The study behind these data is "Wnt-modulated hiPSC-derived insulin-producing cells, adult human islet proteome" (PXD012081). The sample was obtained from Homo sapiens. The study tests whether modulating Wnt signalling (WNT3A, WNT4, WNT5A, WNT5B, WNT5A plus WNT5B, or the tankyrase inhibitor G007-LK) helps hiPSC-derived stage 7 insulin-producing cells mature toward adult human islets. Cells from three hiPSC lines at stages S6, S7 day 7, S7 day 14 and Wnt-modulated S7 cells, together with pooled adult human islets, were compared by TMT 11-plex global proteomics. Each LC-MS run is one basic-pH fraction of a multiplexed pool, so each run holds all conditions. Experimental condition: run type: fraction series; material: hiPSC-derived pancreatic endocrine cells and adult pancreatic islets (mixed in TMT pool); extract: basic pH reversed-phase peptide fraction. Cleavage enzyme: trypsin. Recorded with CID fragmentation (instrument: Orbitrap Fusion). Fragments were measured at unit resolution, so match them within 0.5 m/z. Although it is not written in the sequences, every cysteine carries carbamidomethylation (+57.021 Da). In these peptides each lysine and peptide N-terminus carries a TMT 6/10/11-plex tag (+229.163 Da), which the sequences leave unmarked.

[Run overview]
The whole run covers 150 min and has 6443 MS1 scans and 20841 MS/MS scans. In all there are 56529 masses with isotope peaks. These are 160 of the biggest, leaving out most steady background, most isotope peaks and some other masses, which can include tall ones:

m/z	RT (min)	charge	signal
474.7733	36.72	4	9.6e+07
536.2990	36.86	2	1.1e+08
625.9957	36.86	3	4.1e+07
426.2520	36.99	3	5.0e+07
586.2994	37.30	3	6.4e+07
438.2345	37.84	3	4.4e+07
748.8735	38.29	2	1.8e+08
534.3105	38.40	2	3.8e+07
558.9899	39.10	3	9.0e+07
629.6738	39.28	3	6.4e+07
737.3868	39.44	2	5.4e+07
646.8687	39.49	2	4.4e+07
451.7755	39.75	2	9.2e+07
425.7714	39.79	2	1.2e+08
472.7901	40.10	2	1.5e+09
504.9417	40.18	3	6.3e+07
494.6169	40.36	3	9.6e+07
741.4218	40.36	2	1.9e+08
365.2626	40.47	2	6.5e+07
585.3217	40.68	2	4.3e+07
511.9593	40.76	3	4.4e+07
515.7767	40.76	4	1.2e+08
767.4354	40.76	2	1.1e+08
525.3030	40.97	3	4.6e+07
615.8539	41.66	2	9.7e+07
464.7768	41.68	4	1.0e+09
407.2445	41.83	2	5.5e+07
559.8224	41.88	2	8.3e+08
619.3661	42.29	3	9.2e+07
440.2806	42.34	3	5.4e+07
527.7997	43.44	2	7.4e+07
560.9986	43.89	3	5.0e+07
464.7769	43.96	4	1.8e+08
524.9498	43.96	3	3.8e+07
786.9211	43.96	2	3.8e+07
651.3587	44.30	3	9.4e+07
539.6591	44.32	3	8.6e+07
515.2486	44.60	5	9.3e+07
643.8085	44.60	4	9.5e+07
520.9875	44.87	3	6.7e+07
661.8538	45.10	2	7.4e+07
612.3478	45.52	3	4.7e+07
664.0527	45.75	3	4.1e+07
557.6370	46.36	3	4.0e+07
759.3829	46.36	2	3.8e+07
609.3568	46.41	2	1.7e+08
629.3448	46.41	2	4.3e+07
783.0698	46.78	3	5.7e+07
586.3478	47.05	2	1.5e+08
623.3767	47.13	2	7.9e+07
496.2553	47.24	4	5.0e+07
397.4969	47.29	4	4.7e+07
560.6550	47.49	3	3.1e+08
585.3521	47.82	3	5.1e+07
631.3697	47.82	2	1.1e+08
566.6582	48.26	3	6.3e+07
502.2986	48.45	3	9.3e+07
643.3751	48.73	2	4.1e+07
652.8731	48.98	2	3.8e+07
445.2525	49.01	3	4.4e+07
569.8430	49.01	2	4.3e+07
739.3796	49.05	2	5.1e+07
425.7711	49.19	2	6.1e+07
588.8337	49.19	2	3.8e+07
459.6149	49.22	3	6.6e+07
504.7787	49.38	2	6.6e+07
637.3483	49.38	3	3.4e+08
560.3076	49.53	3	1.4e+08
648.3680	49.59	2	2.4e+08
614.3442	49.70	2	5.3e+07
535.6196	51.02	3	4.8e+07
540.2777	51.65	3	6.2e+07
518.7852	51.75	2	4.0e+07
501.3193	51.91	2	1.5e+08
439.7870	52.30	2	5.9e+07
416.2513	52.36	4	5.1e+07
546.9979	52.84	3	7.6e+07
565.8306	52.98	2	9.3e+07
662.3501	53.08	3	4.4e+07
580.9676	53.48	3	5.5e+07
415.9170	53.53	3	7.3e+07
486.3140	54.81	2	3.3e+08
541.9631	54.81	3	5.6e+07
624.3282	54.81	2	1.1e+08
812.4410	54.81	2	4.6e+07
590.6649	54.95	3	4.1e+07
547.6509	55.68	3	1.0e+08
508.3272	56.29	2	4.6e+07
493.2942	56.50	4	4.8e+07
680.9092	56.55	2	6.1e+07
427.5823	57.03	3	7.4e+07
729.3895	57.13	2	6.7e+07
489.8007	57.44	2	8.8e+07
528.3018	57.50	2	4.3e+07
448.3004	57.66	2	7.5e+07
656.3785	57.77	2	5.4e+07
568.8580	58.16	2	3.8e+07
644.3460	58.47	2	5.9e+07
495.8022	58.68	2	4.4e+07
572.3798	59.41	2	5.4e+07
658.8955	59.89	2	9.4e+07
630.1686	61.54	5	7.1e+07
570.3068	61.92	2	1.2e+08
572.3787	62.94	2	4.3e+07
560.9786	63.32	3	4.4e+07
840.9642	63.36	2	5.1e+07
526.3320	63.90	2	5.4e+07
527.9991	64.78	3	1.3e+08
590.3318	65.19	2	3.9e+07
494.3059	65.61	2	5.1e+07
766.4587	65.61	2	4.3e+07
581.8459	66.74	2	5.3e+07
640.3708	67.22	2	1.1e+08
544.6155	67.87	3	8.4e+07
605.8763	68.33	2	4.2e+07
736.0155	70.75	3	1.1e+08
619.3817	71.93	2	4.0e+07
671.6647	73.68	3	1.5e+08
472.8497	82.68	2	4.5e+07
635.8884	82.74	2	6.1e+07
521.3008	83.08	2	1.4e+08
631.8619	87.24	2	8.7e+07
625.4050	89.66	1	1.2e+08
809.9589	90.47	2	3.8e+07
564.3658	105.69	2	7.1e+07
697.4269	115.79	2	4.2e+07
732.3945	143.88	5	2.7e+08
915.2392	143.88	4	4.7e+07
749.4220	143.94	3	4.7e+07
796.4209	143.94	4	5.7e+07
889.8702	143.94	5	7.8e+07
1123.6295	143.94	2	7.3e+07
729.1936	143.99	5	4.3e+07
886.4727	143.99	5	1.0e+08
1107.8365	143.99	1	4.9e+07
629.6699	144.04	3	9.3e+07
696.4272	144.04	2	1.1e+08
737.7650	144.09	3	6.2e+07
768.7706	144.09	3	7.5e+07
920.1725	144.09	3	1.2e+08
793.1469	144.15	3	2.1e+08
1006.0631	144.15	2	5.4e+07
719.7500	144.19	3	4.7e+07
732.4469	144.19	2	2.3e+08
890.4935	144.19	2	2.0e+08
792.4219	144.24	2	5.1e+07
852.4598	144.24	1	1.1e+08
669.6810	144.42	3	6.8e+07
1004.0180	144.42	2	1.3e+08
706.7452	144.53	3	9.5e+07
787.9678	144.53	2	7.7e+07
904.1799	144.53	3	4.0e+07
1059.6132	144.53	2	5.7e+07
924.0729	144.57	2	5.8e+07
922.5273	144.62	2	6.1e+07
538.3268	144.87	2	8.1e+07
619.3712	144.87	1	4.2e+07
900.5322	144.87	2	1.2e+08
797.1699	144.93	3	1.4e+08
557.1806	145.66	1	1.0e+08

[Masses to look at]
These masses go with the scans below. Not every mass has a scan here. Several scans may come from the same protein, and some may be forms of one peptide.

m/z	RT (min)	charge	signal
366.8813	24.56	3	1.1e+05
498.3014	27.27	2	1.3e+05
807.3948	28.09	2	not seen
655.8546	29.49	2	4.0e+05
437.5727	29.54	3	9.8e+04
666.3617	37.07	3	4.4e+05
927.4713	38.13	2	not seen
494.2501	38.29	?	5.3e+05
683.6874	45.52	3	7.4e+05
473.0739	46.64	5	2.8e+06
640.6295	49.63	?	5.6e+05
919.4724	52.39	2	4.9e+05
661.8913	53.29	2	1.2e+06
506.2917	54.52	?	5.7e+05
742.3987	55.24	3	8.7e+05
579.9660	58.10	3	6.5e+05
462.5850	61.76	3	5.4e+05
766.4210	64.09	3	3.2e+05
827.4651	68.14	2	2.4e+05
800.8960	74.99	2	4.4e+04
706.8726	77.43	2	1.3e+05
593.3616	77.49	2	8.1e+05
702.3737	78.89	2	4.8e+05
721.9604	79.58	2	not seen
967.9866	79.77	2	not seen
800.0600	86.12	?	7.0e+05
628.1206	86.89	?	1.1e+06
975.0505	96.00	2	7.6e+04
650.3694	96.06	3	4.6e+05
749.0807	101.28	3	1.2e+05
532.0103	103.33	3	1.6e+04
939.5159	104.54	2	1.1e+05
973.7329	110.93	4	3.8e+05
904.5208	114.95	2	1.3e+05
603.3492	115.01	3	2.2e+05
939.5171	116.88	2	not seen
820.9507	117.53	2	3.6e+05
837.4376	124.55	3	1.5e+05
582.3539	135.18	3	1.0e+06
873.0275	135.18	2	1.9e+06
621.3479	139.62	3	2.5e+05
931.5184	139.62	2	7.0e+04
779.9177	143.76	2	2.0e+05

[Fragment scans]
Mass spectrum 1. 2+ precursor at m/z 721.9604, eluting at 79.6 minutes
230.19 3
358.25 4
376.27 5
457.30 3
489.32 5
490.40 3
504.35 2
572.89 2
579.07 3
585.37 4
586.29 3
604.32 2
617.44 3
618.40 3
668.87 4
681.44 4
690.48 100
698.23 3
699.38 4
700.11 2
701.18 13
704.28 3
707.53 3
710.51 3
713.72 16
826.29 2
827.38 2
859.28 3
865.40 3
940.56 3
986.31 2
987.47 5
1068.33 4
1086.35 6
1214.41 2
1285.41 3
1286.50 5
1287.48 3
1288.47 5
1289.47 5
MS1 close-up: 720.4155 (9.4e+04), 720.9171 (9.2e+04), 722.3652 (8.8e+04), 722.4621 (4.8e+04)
Proposed sequence: QVQLQLQK, probability 0.99
Explained peaks: [(376.27, "y1"), (457.30, "b2"), (504.35, "y2"), (585.37, "b3"), (617.44, "y3"), (681.44, "b4-NH3"), (713.72, "prec-NH3++")]

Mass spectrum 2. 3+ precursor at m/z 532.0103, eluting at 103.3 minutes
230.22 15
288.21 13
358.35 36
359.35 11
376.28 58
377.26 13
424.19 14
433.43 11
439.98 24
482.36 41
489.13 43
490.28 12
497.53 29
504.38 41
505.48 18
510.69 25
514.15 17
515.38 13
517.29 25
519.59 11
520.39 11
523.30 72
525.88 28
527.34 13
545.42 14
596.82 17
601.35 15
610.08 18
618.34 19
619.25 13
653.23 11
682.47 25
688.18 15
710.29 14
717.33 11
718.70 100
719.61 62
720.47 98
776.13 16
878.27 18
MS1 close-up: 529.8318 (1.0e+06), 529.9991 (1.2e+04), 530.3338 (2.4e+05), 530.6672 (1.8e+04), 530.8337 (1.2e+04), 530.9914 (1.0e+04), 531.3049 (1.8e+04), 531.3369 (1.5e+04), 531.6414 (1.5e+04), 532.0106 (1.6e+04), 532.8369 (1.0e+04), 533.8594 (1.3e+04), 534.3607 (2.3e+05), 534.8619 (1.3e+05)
Proposed sequence: KEIFIEK, probability 0.95
Explained peaks: [(376.28, "y1"), (377.26, "y1 isotope"), (439.98, "y5++"), (489.13, "b4++"), (504.38, "y6++"), (545.42, "b5++"), (610.08, "b6++"), (618.34, "y3")]

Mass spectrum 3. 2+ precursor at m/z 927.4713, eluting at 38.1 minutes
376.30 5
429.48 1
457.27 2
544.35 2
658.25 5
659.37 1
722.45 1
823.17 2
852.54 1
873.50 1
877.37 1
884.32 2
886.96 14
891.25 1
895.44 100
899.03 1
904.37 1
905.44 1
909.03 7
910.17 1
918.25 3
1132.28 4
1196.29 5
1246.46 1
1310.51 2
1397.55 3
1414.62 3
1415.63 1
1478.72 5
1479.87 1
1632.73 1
Proposed sequence: NLSNPEM(ox)TSGSDK, probability 0.99
Explained peaks: [(376.30, "y1"), (658.25, "b4"), (659.37, "b4 isotope"), (884.32, "b6"), (918.25, "prec-H2O++"), (1132.28, "b8"), (1196.29, "y9"), (1397.55, "y11"), (1478.72, "b12"), (1479.87, "b12 isotope")]

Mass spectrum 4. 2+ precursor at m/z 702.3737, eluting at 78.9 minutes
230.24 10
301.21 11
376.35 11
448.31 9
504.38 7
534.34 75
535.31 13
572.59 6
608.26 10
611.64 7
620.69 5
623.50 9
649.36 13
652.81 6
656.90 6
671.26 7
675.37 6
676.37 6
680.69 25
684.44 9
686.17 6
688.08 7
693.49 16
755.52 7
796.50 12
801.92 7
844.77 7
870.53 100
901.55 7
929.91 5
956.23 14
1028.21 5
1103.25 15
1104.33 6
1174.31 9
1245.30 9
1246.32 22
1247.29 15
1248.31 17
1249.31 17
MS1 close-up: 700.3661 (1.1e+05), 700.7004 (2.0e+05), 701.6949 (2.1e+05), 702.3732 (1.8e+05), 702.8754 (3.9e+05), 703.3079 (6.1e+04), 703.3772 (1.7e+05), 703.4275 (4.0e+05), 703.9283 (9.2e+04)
Proposed sequence: AFCFDGTK, probability 0.99
Explained peaks: [(301.21, "b1"), (376.35, "y1"), (448.31, "b2"), (534.34, "y3"), (535.31, "y3 isotope"), (608.26, "b3"), (649.36, "y4"), (693.49, "prec-H2O++"), (755.52, "b4"), (796.50, "y5"), (870.53, "b5"), (956.23, "y6"), (1103.25, "y7"), (1104.33, "y7 isotope")]

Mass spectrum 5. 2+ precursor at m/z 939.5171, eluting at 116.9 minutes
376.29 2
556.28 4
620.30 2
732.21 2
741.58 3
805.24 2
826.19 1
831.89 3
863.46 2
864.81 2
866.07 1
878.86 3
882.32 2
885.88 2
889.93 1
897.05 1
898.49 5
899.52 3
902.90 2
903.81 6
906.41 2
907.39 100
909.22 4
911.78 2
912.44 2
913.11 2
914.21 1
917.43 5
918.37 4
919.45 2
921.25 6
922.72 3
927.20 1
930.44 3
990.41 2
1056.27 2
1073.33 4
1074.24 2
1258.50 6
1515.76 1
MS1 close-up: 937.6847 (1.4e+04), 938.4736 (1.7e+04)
Proposed sequence: M(ox)QDNAPLMTALAK, probability 0.90
Explained peaks: [(620.30, "b3"), (732.21, "y5"), (805.24, "b5"), (930.44, "prec-H2O++"), (1073.33, "y8"), (1074.24, "y8 isotope"), (1258.50, "y10")]

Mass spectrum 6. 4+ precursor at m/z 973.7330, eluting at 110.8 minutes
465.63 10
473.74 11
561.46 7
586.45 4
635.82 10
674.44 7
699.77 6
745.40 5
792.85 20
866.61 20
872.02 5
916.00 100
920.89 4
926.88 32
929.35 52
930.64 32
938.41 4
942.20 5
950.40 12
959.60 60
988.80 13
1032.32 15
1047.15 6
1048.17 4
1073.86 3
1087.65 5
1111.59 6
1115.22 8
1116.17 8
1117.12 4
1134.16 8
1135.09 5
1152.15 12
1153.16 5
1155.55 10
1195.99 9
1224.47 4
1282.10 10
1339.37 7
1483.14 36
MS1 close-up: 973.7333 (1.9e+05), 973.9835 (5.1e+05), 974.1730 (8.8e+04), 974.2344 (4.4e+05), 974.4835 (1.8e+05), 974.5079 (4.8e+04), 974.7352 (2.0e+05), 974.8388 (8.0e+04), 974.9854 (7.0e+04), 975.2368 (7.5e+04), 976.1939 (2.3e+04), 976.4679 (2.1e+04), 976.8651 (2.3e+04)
Proposed sequence: SATVKPGAVGAGEFVSPCESGDNTGEPSALEEQR, probability 0.99
Explained peaks: [(465.63, "y8++"), (473.74, "b5++"), (561.46, "y4"), (635.82, "b9++"), (674.44, "y5"), (745.40, "y6"), (792.85, "b13++"), (916.00, "b15++"), (929.35, "y8"), (988.80, "y18++"), (1032.32, "y19++"), (1087.65, "b18++"), (1152.15, "b19++"), (1195.99, "b20++"), (1224.47, "b21++"), (1282.10, "b22++")]

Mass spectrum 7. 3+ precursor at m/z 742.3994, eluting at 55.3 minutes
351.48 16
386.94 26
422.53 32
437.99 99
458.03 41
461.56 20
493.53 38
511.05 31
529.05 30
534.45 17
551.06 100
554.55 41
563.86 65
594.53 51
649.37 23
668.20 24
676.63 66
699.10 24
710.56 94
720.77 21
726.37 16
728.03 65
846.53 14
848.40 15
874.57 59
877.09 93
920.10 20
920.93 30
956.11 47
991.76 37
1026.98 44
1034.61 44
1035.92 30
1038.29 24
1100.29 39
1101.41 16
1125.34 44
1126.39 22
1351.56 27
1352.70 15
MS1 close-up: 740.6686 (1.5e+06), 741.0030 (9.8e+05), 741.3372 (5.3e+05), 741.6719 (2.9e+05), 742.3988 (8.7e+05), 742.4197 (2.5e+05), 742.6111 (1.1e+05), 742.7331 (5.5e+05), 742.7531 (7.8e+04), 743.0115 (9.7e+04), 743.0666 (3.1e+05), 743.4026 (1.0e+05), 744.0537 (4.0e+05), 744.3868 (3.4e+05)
Proposed sequence: HLSTPSSVSPEPQDSAK, probability 0.90
Explained peaks: [(534.45, "y3"), (551.06, "y8++"), (594.53, "y9++"), (649.37, "y4"), (668.20, "b4"), (676.63, "b11++"), (846.53, "b14++"), (874.57, "y6"), (1038.29, "b8"), (1100.29, "y8"), (1101.41, "y8 isotope"), (1125.34, "b9"), (1126.39, "b9 isotope"), (1351.56, "b11"), (1352.70, "b11 isotope")]

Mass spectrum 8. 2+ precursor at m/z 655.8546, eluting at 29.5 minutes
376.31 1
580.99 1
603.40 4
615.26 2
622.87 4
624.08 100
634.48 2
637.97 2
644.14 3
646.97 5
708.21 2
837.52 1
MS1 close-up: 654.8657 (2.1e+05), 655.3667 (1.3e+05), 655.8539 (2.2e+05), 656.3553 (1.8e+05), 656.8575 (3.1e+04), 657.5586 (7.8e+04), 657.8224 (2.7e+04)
Proposed sequence: EM(ox)SDLNK, probability 0.90
Explained peaks: [(376.31, "y1"), (603.40, "y3"), (646.97, "prec-H2O++"), (708.21, "b4")]

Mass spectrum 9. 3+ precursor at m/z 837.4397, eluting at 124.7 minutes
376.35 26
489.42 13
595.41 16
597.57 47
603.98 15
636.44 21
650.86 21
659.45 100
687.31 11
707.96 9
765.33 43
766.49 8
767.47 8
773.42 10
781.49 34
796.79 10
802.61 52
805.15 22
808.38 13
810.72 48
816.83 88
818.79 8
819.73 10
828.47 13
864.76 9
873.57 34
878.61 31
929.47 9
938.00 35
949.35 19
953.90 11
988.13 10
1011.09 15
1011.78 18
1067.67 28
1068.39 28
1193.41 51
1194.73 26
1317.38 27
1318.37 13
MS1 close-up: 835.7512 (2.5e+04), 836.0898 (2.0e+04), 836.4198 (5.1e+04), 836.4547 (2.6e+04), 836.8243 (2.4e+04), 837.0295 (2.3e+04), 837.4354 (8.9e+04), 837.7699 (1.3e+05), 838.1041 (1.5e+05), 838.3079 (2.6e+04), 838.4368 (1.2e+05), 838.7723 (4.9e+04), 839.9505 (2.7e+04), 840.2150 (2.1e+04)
Proposed sequence: HAAATFCSNQPFALEM(ox)IK, probability 0.99
Explained peaks: [(376.35, "y1"), (489.42, "y2"), (595.41, "b9++"), (597.57, "y8++"), (636.44, "y3"), (659.45, "b10++"), (707.96, "b11++"), (765.33, "y4"), (766.49, "y4 isotope"), (781.49, "b12++"), (808.38, "b13-NH3++ or b13-H2O++"), (816.83, "b13++"), (828.47, "b6"), (873.57, "b14++"), (878.61, "y5"), (938.00, "b15++"), (949.35, "y6"), (1011.78, "b16++"), (1068.39, "b17++"), (1193.41, "y8")]

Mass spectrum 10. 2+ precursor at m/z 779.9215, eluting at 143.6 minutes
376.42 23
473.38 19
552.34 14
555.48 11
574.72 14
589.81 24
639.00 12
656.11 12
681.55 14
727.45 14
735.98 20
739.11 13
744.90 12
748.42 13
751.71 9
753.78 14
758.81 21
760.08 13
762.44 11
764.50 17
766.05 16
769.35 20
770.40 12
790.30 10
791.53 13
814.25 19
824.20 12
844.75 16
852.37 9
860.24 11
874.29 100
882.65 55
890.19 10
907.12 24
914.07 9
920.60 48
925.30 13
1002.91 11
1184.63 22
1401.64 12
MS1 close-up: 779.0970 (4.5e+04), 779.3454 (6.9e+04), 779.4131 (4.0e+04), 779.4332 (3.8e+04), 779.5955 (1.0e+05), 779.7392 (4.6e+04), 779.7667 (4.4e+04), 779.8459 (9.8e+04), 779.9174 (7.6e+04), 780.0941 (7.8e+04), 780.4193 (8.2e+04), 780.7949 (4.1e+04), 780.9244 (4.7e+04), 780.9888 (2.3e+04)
Proposed sequence: GYFGDIWDK, probability 0.25
Explained peaks: [(376.42, "y1"), (555.48, "y7++"), (769.35, "b5"), (770.40, "b5 isotope"), (882.65, "b6")]

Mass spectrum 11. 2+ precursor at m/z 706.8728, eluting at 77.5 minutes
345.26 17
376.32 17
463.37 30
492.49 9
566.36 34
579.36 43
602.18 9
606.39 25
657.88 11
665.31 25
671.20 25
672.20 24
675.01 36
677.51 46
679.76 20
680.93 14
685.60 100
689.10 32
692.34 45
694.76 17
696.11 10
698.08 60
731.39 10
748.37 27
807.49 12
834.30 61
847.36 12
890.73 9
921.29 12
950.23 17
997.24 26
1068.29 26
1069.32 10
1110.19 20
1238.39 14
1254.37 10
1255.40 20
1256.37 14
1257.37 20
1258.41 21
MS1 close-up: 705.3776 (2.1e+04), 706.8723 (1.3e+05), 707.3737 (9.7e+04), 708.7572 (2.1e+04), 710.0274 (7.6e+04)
Proposed sequence: DFNVEYIQR, probability 0.99
Explained peaks: [(345.26, "b1"), (579.36, "y4"), (606.39, "b3"), (698.08, "prec-H2O++"), (807.49, "y6"), (834.30, "b5"), (921.29, "y7"), (997.24, "b6"), (1068.29, "y8"), (1069.32, "y8 isotope"), (1238.39, "b8")]

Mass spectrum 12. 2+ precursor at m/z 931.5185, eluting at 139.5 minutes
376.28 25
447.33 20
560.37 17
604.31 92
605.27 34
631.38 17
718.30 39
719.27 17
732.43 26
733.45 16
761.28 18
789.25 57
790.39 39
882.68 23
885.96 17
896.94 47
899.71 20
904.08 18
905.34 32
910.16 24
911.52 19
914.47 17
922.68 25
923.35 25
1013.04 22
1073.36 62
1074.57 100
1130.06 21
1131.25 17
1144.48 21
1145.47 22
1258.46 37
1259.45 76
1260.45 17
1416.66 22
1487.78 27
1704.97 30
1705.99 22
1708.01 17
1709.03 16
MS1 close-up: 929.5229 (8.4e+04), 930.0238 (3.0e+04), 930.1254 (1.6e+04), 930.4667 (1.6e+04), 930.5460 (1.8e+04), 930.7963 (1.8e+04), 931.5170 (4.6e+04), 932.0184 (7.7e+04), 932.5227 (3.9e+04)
Relative to scan 5, the neutral mass is about 16.00 Da lighter. The peaks in common include scan 5's y5, y8 and y10. Moved by the same mass: scan 5's b3 to 604.31, b5 to 789.25.
Proposed sequence: MQDNAPLMTALAK, probability 0.99
Explained peaks: [(376.28, "y1"), (447.33, "y2"), (560.37, "y3"), (604.31, "b3"), (605.27, "b3 isotope"), (631.38, "y4"), (718.30, "b4"), (719.27, "b4 isotope"), (732.43, "y5"), (761.28, "a5"), (789.25, "b5"), (922.68, "prec-H2O++"), (923.35, "prec-NH3++"), (1073.36, "y8"), (1144.48, "y9"), (1258.46, "y10")]

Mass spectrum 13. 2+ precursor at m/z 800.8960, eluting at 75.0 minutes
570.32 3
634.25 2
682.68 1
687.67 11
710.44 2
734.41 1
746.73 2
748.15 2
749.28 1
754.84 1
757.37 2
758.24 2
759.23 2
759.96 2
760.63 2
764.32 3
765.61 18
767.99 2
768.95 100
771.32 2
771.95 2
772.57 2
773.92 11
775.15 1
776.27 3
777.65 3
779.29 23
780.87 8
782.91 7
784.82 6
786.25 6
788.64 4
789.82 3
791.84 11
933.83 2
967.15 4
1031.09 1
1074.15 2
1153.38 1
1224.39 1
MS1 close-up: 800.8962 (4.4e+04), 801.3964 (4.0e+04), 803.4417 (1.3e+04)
Proposed sequence: M(ox)ASVPVYCLCR, probability 0.90
Explained peaks: [(634.25, "b4"), (791.84, "prec-H2O++")]

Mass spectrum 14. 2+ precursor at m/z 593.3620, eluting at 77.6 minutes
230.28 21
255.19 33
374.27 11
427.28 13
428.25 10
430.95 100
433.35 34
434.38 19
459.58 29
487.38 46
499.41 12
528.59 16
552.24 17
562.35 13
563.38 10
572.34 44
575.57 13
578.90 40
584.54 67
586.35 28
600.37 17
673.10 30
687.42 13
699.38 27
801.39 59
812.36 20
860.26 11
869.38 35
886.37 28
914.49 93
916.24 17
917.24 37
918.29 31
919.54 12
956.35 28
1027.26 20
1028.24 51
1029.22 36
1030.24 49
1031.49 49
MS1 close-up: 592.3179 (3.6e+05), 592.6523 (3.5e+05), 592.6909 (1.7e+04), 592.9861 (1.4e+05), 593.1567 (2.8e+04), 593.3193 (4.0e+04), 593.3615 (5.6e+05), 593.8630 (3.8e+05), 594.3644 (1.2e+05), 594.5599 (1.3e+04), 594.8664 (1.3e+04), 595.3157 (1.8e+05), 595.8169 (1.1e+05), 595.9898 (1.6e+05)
Proposed sequence: SGLLSGGLPR, probability 0.99
Explained peaks: [(374.27, "b2"), (487.38, "b3"), (499.41, "y5"), (572.34, "a4"), (584.54, "prec-H2O++"), (586.35, "y6"), (600.37, "b4"), (687.42, "b5"), (699.38, "y7"), (801.39, "b7"), (812.36, "y8"), (869.38, "y9"), (914.49, "b8")]

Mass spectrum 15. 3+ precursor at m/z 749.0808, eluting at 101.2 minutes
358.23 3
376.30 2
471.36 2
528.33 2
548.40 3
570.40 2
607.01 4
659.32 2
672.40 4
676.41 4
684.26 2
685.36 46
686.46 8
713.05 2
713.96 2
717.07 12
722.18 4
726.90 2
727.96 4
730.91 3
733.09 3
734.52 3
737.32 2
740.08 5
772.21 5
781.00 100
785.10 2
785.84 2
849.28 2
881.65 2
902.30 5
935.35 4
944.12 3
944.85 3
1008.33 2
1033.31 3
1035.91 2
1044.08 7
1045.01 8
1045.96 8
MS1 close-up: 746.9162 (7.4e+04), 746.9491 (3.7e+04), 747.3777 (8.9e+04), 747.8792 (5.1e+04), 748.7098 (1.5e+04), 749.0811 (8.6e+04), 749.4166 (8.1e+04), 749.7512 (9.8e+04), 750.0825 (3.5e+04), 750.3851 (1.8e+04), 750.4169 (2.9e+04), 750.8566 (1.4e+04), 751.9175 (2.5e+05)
Proposed sequence: QLVDIREEMPEQTAK, probability 0.99
Explained peaks: [(376.30, "y1"), (471.36, "b2"), (548.40, "y3"), (570.40, "b3"), (607.01, "b8++"), (672.40, "b9++"), (676.41, "y4"), (685.36, "b4"), (686.46, "b4 isotope"), (781.00, "y11++")]

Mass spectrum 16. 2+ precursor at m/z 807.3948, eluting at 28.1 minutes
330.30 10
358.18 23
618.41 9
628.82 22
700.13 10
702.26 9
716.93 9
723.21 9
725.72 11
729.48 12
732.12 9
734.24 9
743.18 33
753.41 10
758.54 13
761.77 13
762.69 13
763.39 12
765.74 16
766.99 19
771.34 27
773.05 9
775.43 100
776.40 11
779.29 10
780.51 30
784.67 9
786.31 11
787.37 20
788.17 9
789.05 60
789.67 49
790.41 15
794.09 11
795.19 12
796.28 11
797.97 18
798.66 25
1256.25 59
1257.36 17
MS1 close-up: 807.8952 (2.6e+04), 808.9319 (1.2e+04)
Proposed sequence: QPYNCECGK, probability 0.90
Explained peaks: [(330.30, "a1"), (358.18, "b1"), (618.41, "b3"), (628.82, "y8++"), (798.66, "prec-H2O++"), (1256.25, "y8"), (1257.36, "y8 isotope")]

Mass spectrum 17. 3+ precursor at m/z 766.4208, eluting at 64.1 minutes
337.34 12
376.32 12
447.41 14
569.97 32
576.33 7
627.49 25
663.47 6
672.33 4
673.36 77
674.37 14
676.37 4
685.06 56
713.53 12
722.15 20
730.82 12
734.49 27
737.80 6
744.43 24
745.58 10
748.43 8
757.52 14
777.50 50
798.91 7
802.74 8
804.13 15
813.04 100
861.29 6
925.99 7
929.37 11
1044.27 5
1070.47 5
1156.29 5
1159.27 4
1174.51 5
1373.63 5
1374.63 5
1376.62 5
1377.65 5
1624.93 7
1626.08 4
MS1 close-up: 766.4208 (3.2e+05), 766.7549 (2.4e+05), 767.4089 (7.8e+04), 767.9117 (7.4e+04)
Proposed sequence: LRPQVVTDDDGQAPEAK, probability 0.99
Explained peaks: [(337.34, "y4++"), (376.32, "y1"), (447.41, "y2"), (569.97, "b8++"), (576.33, "y3"), (627.49, "b9++"), (673.36, "y4"), (674.37, "y4 isotope"), (685.06, "b10++"), (713.53, "b11++"), (737.80, "y12++"), (744.43, "y5"), (745.58, "y5 isotope"), (777.50, "b12++"), (804.13, "b13-H2O++"), (813.04, "b13++"), (861.29, "b14++"), (925.99, "b15++"), (929.37, "y7"), (1624.93, "b13"), (1626.08, "b13 isotope")]

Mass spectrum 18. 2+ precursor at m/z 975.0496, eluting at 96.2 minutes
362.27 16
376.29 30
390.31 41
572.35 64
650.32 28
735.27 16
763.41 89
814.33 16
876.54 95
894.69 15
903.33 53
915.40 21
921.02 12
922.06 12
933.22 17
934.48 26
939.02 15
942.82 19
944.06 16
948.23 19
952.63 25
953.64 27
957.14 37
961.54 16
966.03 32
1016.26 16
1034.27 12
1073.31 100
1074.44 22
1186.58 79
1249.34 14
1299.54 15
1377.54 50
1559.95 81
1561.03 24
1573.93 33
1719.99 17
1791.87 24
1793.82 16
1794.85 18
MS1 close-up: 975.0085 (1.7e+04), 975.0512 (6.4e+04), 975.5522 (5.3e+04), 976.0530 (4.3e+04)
Proposed sequence: CPYIIGTTNQPVK, probability 0.99
Explained peaks: [(362.27, "a1"), (376.29, "y1"), (390.31, "b1"), (572.35, "y3"), (650.32, "b3"), (735.27, "a4"), (763.41, "b4"), (814.33, "y5"), (876.54, "b5"), (915.40, "y6 or b6-H2O"), (966.03, "prec-H2O++"), (1073.31, "y8"), (1074.44, "y8 isotope"), (1186.58, "y9"), (1299.54, "y10"), (1377.54, "b10"), (1559.95, "y12"), (1561.03, "y12 isotope"), (1573.93, "b12")]

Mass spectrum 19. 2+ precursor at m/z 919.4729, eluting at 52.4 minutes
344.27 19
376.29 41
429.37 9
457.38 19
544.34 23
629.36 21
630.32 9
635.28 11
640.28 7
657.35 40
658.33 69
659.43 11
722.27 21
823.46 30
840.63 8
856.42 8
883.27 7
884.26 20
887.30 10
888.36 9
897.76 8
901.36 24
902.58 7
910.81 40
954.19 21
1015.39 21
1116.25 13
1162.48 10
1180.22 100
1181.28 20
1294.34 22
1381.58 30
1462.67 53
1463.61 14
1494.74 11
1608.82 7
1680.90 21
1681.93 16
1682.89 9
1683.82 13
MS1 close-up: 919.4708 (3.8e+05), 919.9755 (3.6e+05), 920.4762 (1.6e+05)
Compared with scan 3, the neutral mass is about 16.00 Da lighter. Shared peaks include that scan's b4, b6 and y1. Shifted by that mass: that scan's b8 to 1116.25, b12 to 1462.67, y9 to 1180.22, y11 to 1381.58.
Proposed sequence: NLSNPEMTSGSDK, probability 0.99
Explained peaks: [(344.27, "b1"), (376.29, "y1"), (429.37, "a2"), (457.38, "b2"), (544.34, "b3"), (635.28, "y4"), (640.28, "b4-H2O"), (658.33, "b4"), (659.43, "b4 isotope"), (722.27, "y5"), (823.46, "y6"), (856.42, "a6"), (884.26, "b6"), (910.81, "prec-H2O++"), (954.19, "y7"), (1015.39, "b7"), (1116.25, "b8"), (1162.48, "y9-H2O"), (1180.22, "y9"), (1181.28, "y9 isotope"), (1294.34, "y10"), (1381.58, "y11"), (1462.67, "b12"), (1463.61, "b12 isotope"), (1494.74, "y12")]

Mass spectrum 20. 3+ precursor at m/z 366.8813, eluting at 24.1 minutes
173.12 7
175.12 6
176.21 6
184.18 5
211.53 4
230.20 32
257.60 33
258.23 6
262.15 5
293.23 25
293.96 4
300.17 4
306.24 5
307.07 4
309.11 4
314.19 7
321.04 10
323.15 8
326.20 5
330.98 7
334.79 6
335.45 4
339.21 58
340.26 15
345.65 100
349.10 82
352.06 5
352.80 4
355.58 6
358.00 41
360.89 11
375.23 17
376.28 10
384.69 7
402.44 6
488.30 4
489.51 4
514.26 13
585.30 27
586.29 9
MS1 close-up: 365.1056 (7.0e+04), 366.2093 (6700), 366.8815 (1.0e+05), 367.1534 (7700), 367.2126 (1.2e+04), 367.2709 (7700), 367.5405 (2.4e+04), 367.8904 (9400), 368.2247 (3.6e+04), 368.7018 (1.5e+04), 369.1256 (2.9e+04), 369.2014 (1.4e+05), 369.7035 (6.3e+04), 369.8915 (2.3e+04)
Proposed sequence: HM(ox)PLLSR, probability 0.99
Explained peaks: [(175.12, "y1"), (257.60, "b2++"), (262.15, "y2"), (293.23, "y5++"), (339.21, "a1"), (360.89, "prec-H2O+++"), (375.23, "y3"), (488.30, "y4"), (514.26, "b2"), (585.30, "y5"), (586.29, "y5 isotope")]

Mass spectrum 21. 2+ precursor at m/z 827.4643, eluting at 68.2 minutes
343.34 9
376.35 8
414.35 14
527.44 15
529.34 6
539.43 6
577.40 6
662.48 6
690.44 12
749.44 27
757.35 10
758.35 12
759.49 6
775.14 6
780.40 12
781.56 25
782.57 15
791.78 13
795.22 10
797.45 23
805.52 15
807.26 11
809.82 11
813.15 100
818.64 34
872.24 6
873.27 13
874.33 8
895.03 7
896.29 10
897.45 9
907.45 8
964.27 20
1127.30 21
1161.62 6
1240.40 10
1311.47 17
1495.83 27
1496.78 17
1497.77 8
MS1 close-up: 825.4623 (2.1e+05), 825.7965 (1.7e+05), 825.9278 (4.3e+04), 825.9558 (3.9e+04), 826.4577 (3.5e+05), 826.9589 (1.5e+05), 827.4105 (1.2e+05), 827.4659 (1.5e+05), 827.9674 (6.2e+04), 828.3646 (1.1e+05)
Proposed sequence: IALYGSNENSK, probability 0.99
Explained peaks: [(414.35, "b2"), (527.44, "b3"), (577.40, "y3"), (662.48, "a4"), (690.44, "b4"), (818.64, "prec-H2O++"), (907.45, "y6"), (964.27, "y7"), (1127.30, "y8"), (1240.40, "y9"), (1311.47, "y10")]

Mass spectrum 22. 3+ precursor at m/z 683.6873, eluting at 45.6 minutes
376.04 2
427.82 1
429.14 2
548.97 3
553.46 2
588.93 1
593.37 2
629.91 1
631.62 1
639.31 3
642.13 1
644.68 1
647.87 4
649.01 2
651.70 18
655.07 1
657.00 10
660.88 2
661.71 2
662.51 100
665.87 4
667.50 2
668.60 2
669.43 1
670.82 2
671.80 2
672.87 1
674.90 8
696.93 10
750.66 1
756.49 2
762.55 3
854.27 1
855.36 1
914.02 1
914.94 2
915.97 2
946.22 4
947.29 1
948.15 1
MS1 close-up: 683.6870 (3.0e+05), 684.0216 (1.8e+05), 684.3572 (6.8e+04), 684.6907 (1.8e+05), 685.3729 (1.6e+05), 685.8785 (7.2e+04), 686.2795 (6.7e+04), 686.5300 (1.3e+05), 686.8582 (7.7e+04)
Proposed sequence: YKPSGNATDM(ox)STFR, probability 0.90
Explained peaks: [(376.04, "b2++"), (657.00, "y5"), (696.93, "b9++")]

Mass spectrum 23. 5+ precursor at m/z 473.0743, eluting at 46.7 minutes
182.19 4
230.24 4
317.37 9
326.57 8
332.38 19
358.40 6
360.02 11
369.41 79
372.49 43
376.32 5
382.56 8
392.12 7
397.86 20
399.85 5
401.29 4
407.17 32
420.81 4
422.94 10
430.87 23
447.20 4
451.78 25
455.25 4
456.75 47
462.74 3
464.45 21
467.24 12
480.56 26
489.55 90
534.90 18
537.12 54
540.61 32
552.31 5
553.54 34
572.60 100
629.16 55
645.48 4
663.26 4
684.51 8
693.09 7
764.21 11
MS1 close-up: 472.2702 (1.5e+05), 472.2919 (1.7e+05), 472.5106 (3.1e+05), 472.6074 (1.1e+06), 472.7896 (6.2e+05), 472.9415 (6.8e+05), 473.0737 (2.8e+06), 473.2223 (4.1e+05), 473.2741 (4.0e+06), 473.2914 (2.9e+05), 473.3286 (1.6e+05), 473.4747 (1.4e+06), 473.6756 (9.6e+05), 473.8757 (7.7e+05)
Proposed sequence: ERVEPHQLAIDRPSQK, probability 0.99
Explained peaks: [(372.49, "b4++"), (376.32, "y1"), (407.17, "b8+++"), (420.81, "b5++"), (422.94, "y5++"), (430.87, "b9+++"), (480.56, "y6++ or b6-H2O++"), (489.55, "b6++"), (537.12, "y7++"), (540.61, "y12+++"), (553.54, "b7++"), (572.60, "y8++"), (629.16, "y9++"), (645.48, "b9++")]

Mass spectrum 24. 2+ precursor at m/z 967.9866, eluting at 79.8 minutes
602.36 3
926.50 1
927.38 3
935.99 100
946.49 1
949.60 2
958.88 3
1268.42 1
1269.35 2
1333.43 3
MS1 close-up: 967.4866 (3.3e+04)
Proposed sequence: GVSEPLM(ox)ENGSGAWVR selected as M+1, probability 0.50; alternatively GVSEP(ox)LMENGSGAWVR selected as M+1, probability 0.05
Localization is not certain.
Explained peaks for the leading candidate: [(602.36, "b4")]

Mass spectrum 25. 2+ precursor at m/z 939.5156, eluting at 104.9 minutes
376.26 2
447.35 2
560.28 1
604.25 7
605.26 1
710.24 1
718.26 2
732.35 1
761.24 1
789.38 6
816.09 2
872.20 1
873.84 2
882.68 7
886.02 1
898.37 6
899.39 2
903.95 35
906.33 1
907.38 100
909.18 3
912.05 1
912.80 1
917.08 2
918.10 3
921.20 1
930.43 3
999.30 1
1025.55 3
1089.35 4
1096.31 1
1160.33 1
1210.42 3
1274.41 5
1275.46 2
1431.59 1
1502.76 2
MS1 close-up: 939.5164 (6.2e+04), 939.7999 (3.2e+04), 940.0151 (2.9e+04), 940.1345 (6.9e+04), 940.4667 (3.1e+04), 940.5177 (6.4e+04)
Against scan 12, this peptide measures about 15.99 Da heavier. The peaks in common include scan 12's b3, b4, b5 and y1.
Proposed sequence: MQDNAPLM(ox)TALAK, probability 0.90
Explained peaks: [(376.26, "y1"), (604.25, "b3"), (605.26, "b3 isotope"), (718.26, "b4"), (789.38, "b5"), (930.43, "prec-H2O++"), (1502.76, "b12")]

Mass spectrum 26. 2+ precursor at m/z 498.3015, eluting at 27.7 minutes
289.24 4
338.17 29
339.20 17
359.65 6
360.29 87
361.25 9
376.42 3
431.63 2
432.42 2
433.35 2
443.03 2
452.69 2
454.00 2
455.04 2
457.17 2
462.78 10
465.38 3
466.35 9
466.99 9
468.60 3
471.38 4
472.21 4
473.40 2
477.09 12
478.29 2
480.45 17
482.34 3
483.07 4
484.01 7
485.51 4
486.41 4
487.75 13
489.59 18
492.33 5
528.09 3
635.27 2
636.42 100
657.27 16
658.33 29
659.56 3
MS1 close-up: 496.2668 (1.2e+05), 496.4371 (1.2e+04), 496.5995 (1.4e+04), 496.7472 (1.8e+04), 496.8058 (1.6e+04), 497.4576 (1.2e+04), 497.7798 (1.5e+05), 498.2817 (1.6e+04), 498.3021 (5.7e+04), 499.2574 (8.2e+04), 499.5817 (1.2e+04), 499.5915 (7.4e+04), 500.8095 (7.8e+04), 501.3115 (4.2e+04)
Proposed sequence: LHVGAGGR, probability 0.65
Explained peaks: [(289.24, "y3"), (360.29, "y4"), (361.25, "y4 isotope"), (480.45, "b2"), (489.59, "prec-H2O++"), (636.42, "b4")]

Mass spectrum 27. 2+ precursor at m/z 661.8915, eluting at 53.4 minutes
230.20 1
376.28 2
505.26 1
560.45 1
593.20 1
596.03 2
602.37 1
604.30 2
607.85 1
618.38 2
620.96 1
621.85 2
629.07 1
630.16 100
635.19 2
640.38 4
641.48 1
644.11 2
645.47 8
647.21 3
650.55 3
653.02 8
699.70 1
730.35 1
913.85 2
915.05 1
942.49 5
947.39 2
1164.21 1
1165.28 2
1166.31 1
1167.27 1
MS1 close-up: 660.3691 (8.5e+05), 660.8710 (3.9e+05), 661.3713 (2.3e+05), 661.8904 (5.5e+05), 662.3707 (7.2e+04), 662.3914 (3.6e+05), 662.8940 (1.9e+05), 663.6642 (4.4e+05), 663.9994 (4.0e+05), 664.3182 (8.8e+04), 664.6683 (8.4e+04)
Proposed sequence: M(ox)SQLIEK, probability 0.90
Explained peaks: [(376.28, "y1"), (653.02, "prec-H2O++")]

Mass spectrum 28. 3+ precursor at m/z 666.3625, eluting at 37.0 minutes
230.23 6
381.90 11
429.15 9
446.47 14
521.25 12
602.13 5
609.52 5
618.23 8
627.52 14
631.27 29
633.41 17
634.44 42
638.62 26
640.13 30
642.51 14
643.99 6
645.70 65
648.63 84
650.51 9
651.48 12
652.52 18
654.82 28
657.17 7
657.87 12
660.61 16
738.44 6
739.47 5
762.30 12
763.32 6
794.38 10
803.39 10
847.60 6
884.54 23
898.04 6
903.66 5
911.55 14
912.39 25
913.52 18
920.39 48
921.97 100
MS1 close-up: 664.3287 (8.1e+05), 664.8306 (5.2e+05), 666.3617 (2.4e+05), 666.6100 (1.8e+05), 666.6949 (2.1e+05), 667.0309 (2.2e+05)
Proposed sequence: YQLQSQEETKER, probability 0.99
Explained peaks: [(381.90, "y4++ or b4++"), (446.47, "y5++"), (521.25, "b2"), (618.23, "y8++ or b8++"), (634.44, "b3"), (660.61, "prec-H2O+++"), (762.30, "y4 or b4"), (803.39, "y11++"), (847.60, "b10++"), (912.39, "b11++")]

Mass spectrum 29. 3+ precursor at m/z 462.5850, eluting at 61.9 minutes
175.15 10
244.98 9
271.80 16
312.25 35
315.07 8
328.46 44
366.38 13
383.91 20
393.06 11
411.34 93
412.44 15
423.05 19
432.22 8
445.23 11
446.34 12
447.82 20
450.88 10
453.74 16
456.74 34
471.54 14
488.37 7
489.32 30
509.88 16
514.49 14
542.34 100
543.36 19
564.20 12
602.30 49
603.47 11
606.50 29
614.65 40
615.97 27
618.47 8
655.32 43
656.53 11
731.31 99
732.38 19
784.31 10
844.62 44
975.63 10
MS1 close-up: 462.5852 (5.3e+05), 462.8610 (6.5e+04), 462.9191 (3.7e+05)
Proposed sequence: DGSLELMVHR, probability 0.99
Explained peaks: [(175.15, "y1"), (271.80, "y4++"), (312.25, "y2"), (328.46, "y5++"), (366.38, "b5++"), (383.91, "y6-H2O++"), (393.06, "y6++"), (411.34, "y3"), (412.44, "y3 isotope"), (423.05, "b6++"), (456.74, "prec-H2O+++"), (488.37, "b7++"), (489.32, "b3"), (542.34, "y4"), (543.36, "y4 isotope"), (602.30, "b4"), (603.47, "b4 isotope"), (606.50, "b9++"), (655.32, "y5"), (731.31, "b5"), (732.38, "b5 isotope"), (784.31, "y6"), (844.62, "b6"), (975.63, "b7")]

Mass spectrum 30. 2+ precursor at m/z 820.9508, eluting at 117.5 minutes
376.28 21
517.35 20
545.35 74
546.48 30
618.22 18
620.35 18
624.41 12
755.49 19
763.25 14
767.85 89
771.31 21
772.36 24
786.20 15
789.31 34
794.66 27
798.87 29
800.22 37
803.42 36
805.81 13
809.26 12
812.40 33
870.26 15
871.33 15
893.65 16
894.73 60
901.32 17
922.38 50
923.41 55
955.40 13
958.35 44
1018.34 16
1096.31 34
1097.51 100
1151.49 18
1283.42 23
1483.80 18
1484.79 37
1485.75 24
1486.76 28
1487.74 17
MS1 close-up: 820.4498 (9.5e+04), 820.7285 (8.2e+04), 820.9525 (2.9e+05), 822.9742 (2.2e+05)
Proposed sequence: EGEPVEFTFK, probability 0.90
Explained peaks: [(376.28, "y1"), (517.35, "a3"), (545.35, "b3"), (546.48, "b3 isotope"), (624.41, "y3"), (771.31, "y4"), (870.26, "b6"), (1096.31, "y7")]

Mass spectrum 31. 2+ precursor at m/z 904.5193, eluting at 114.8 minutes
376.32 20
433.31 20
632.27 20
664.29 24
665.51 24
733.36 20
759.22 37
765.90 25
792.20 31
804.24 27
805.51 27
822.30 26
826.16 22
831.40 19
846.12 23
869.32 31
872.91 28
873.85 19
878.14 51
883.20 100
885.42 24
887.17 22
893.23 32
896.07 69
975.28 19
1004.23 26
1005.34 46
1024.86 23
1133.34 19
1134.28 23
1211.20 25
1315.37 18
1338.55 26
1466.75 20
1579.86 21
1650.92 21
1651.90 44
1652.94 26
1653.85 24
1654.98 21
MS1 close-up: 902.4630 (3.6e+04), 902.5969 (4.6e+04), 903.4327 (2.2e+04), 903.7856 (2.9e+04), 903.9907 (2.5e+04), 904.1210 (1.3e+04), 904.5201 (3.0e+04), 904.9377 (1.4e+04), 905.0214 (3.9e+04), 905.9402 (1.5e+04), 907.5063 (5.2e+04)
Proposed sequence: LQGFEGTLTAQGK, probability 0.99
Explained peaks: [(433.31, "y2"), (632.27, "y4"), (733.36, "y5 or y12++"), (804.24, "b5"), (846.12, "y6"), (896.07, "prec-NH3++"), (1004.23, "y8"), (1133.34, "y9")]

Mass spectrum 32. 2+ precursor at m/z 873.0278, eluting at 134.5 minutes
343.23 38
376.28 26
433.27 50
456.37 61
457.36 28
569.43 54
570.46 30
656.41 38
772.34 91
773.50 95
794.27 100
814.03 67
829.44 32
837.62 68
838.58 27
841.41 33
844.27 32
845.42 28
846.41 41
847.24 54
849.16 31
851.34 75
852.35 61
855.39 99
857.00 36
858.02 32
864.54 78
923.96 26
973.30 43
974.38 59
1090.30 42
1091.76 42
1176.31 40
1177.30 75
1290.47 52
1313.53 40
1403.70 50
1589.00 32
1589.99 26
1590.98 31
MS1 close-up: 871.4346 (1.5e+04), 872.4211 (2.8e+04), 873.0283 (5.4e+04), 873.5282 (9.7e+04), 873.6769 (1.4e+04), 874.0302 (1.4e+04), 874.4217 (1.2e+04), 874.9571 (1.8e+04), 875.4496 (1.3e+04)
Proposed sequence: LLLSSETPIEGK, probability 0.99
Explained peaks: [(343.23, "b1"), (376.28, "y1"), (433.27, "y2"), (456.37, "b2"), (569.43, "b3"), (656.41, "b4"), (772.34, "y5")]

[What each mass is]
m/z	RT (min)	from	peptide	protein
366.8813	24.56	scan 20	HM(ox)PLLSR	KDM2A
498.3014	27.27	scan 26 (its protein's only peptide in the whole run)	LHVGAGGR (uncertain)	LTBP3, if the peptide is right (rests on one peptide)
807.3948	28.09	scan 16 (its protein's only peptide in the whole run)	QPYNCECGK	ZFP62 (rests on one peptide)
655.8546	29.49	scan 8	EM(ox)SDLNK	NAA35
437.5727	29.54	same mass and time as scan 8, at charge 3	EM(ox)SDLNK	NAA35
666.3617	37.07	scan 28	YQLQSQEETKER	NAV1
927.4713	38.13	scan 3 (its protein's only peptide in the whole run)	NLSNPEM(ox)TSGSDK	NKRF (rests on one peptide)
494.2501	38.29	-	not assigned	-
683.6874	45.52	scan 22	YKPSGNATDM(ox)STFR	IFT81
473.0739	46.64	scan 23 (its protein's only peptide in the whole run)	ERVEPHQLAIDRPSQK	ATAT1 (rests on one peptide)
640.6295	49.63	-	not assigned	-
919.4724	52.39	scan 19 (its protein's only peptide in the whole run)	NLSNPEMTSGSDK	NKRF (rests on one peptide)
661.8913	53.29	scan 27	M(ox)SQLIEK	DCAF1
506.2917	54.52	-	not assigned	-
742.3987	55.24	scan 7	HLSTPSSVSPEPQDSAK	ARHGEF12
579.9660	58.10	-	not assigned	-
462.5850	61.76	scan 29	DGSLELMVHR	MAN2B1
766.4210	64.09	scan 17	LRPQVVTDDDGQAPEAK	APMAP
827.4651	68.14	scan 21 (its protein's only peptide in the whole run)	IALYGSNENSK	PNLIPRP2 (rests on one peptide)
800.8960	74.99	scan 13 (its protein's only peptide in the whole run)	M(ox)ASVPVYCLCR	PHF8 (rests on one peptide)
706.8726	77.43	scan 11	DFNVEYIQR	KDM2A
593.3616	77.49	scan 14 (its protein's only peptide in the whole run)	SGLLSGGLPR	B4GALT7 (rests on one peptide)
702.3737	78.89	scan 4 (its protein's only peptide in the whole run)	AFCFDGTK	NSUN6 (rests on one peptide)
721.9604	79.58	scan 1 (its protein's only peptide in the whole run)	QVQLQLQK	CIZ1 (rests on one peptide)
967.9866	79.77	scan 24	GVSEPLM(ox)ENGSGAWVR selected as M+1 (uncertain)	MAN2B1, if the peptide is right
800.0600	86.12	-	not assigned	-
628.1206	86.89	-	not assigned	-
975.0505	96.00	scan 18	CPYIIGTTNQPVK	NAV1
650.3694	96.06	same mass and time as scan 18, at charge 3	CPYIIGTTNQPVK	NAV1
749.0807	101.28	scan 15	QLVDIREEMPEQTAK	IFT81
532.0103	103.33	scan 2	KEIFIEK	TRIP11
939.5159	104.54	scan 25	MQDNAPLM(ox)TALAK	SRPRA
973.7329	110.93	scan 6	SATVKPGAVGAGEFVSPCESGDNTGEPSALEEQR	TP53BP1
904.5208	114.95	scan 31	LQGFEGTLTAQGK	KALRN
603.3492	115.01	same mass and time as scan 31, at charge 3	LQGFEGTLTAQGK	KALRN
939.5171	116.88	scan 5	M(ox)QDNAPLMTALAK	SRPRA
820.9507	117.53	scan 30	EGEPVEFTFK	LIN28B
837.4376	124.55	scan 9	HAAATFCSNQPFALEM(ox)IK	ARHGEF12
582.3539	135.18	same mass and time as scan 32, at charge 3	LLLSSETPIEGK	APMAP
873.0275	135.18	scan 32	LLLSSETPIEGK	APMAP
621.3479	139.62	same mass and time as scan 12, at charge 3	MQDNAPLMTALAK	SRPRA
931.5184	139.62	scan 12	MQDNAPLMTALAK	SRPRA
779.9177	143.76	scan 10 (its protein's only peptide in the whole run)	GYFGDIWDK (only a guess)	FAAH, if the peptide is right (rests on one peptide)

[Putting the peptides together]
- Scans 7 and 9: 2 peptides of Rho guanine nucleotide exchange factor 12 (ARHGEF12, Q9NZN5). These scans cover residues 629-645 and 882-899 of its 1544 residues.
- Scans 11 and 20: 2 peptides of Lysine-specific demethylase 2A (KDM2A, Q9Y2K7). These scans cover residues 61-69 and 1062-1068 of its 1162 residues.
- Scans 15 and 22: 2 peptides of Intraflagellar transport protein 81 homolog (IFT81, Q8WYA0). These scans cover residues 49-63 and 74-87 of its 676 residues.
- Scans 17 and 32: 2 peptides of Adipocyte plasma membrane-associated protein (APMAP, Q9HDC9). These scans cover residues 13-29 and 184-195 of its 416 residues.
- Scans 18 and 28: 2 peptides of Neuron navigator 1 (NAV1, Q8NEY1). These scans cover residues 950-961 and 1651-1663 of its 1877 residues.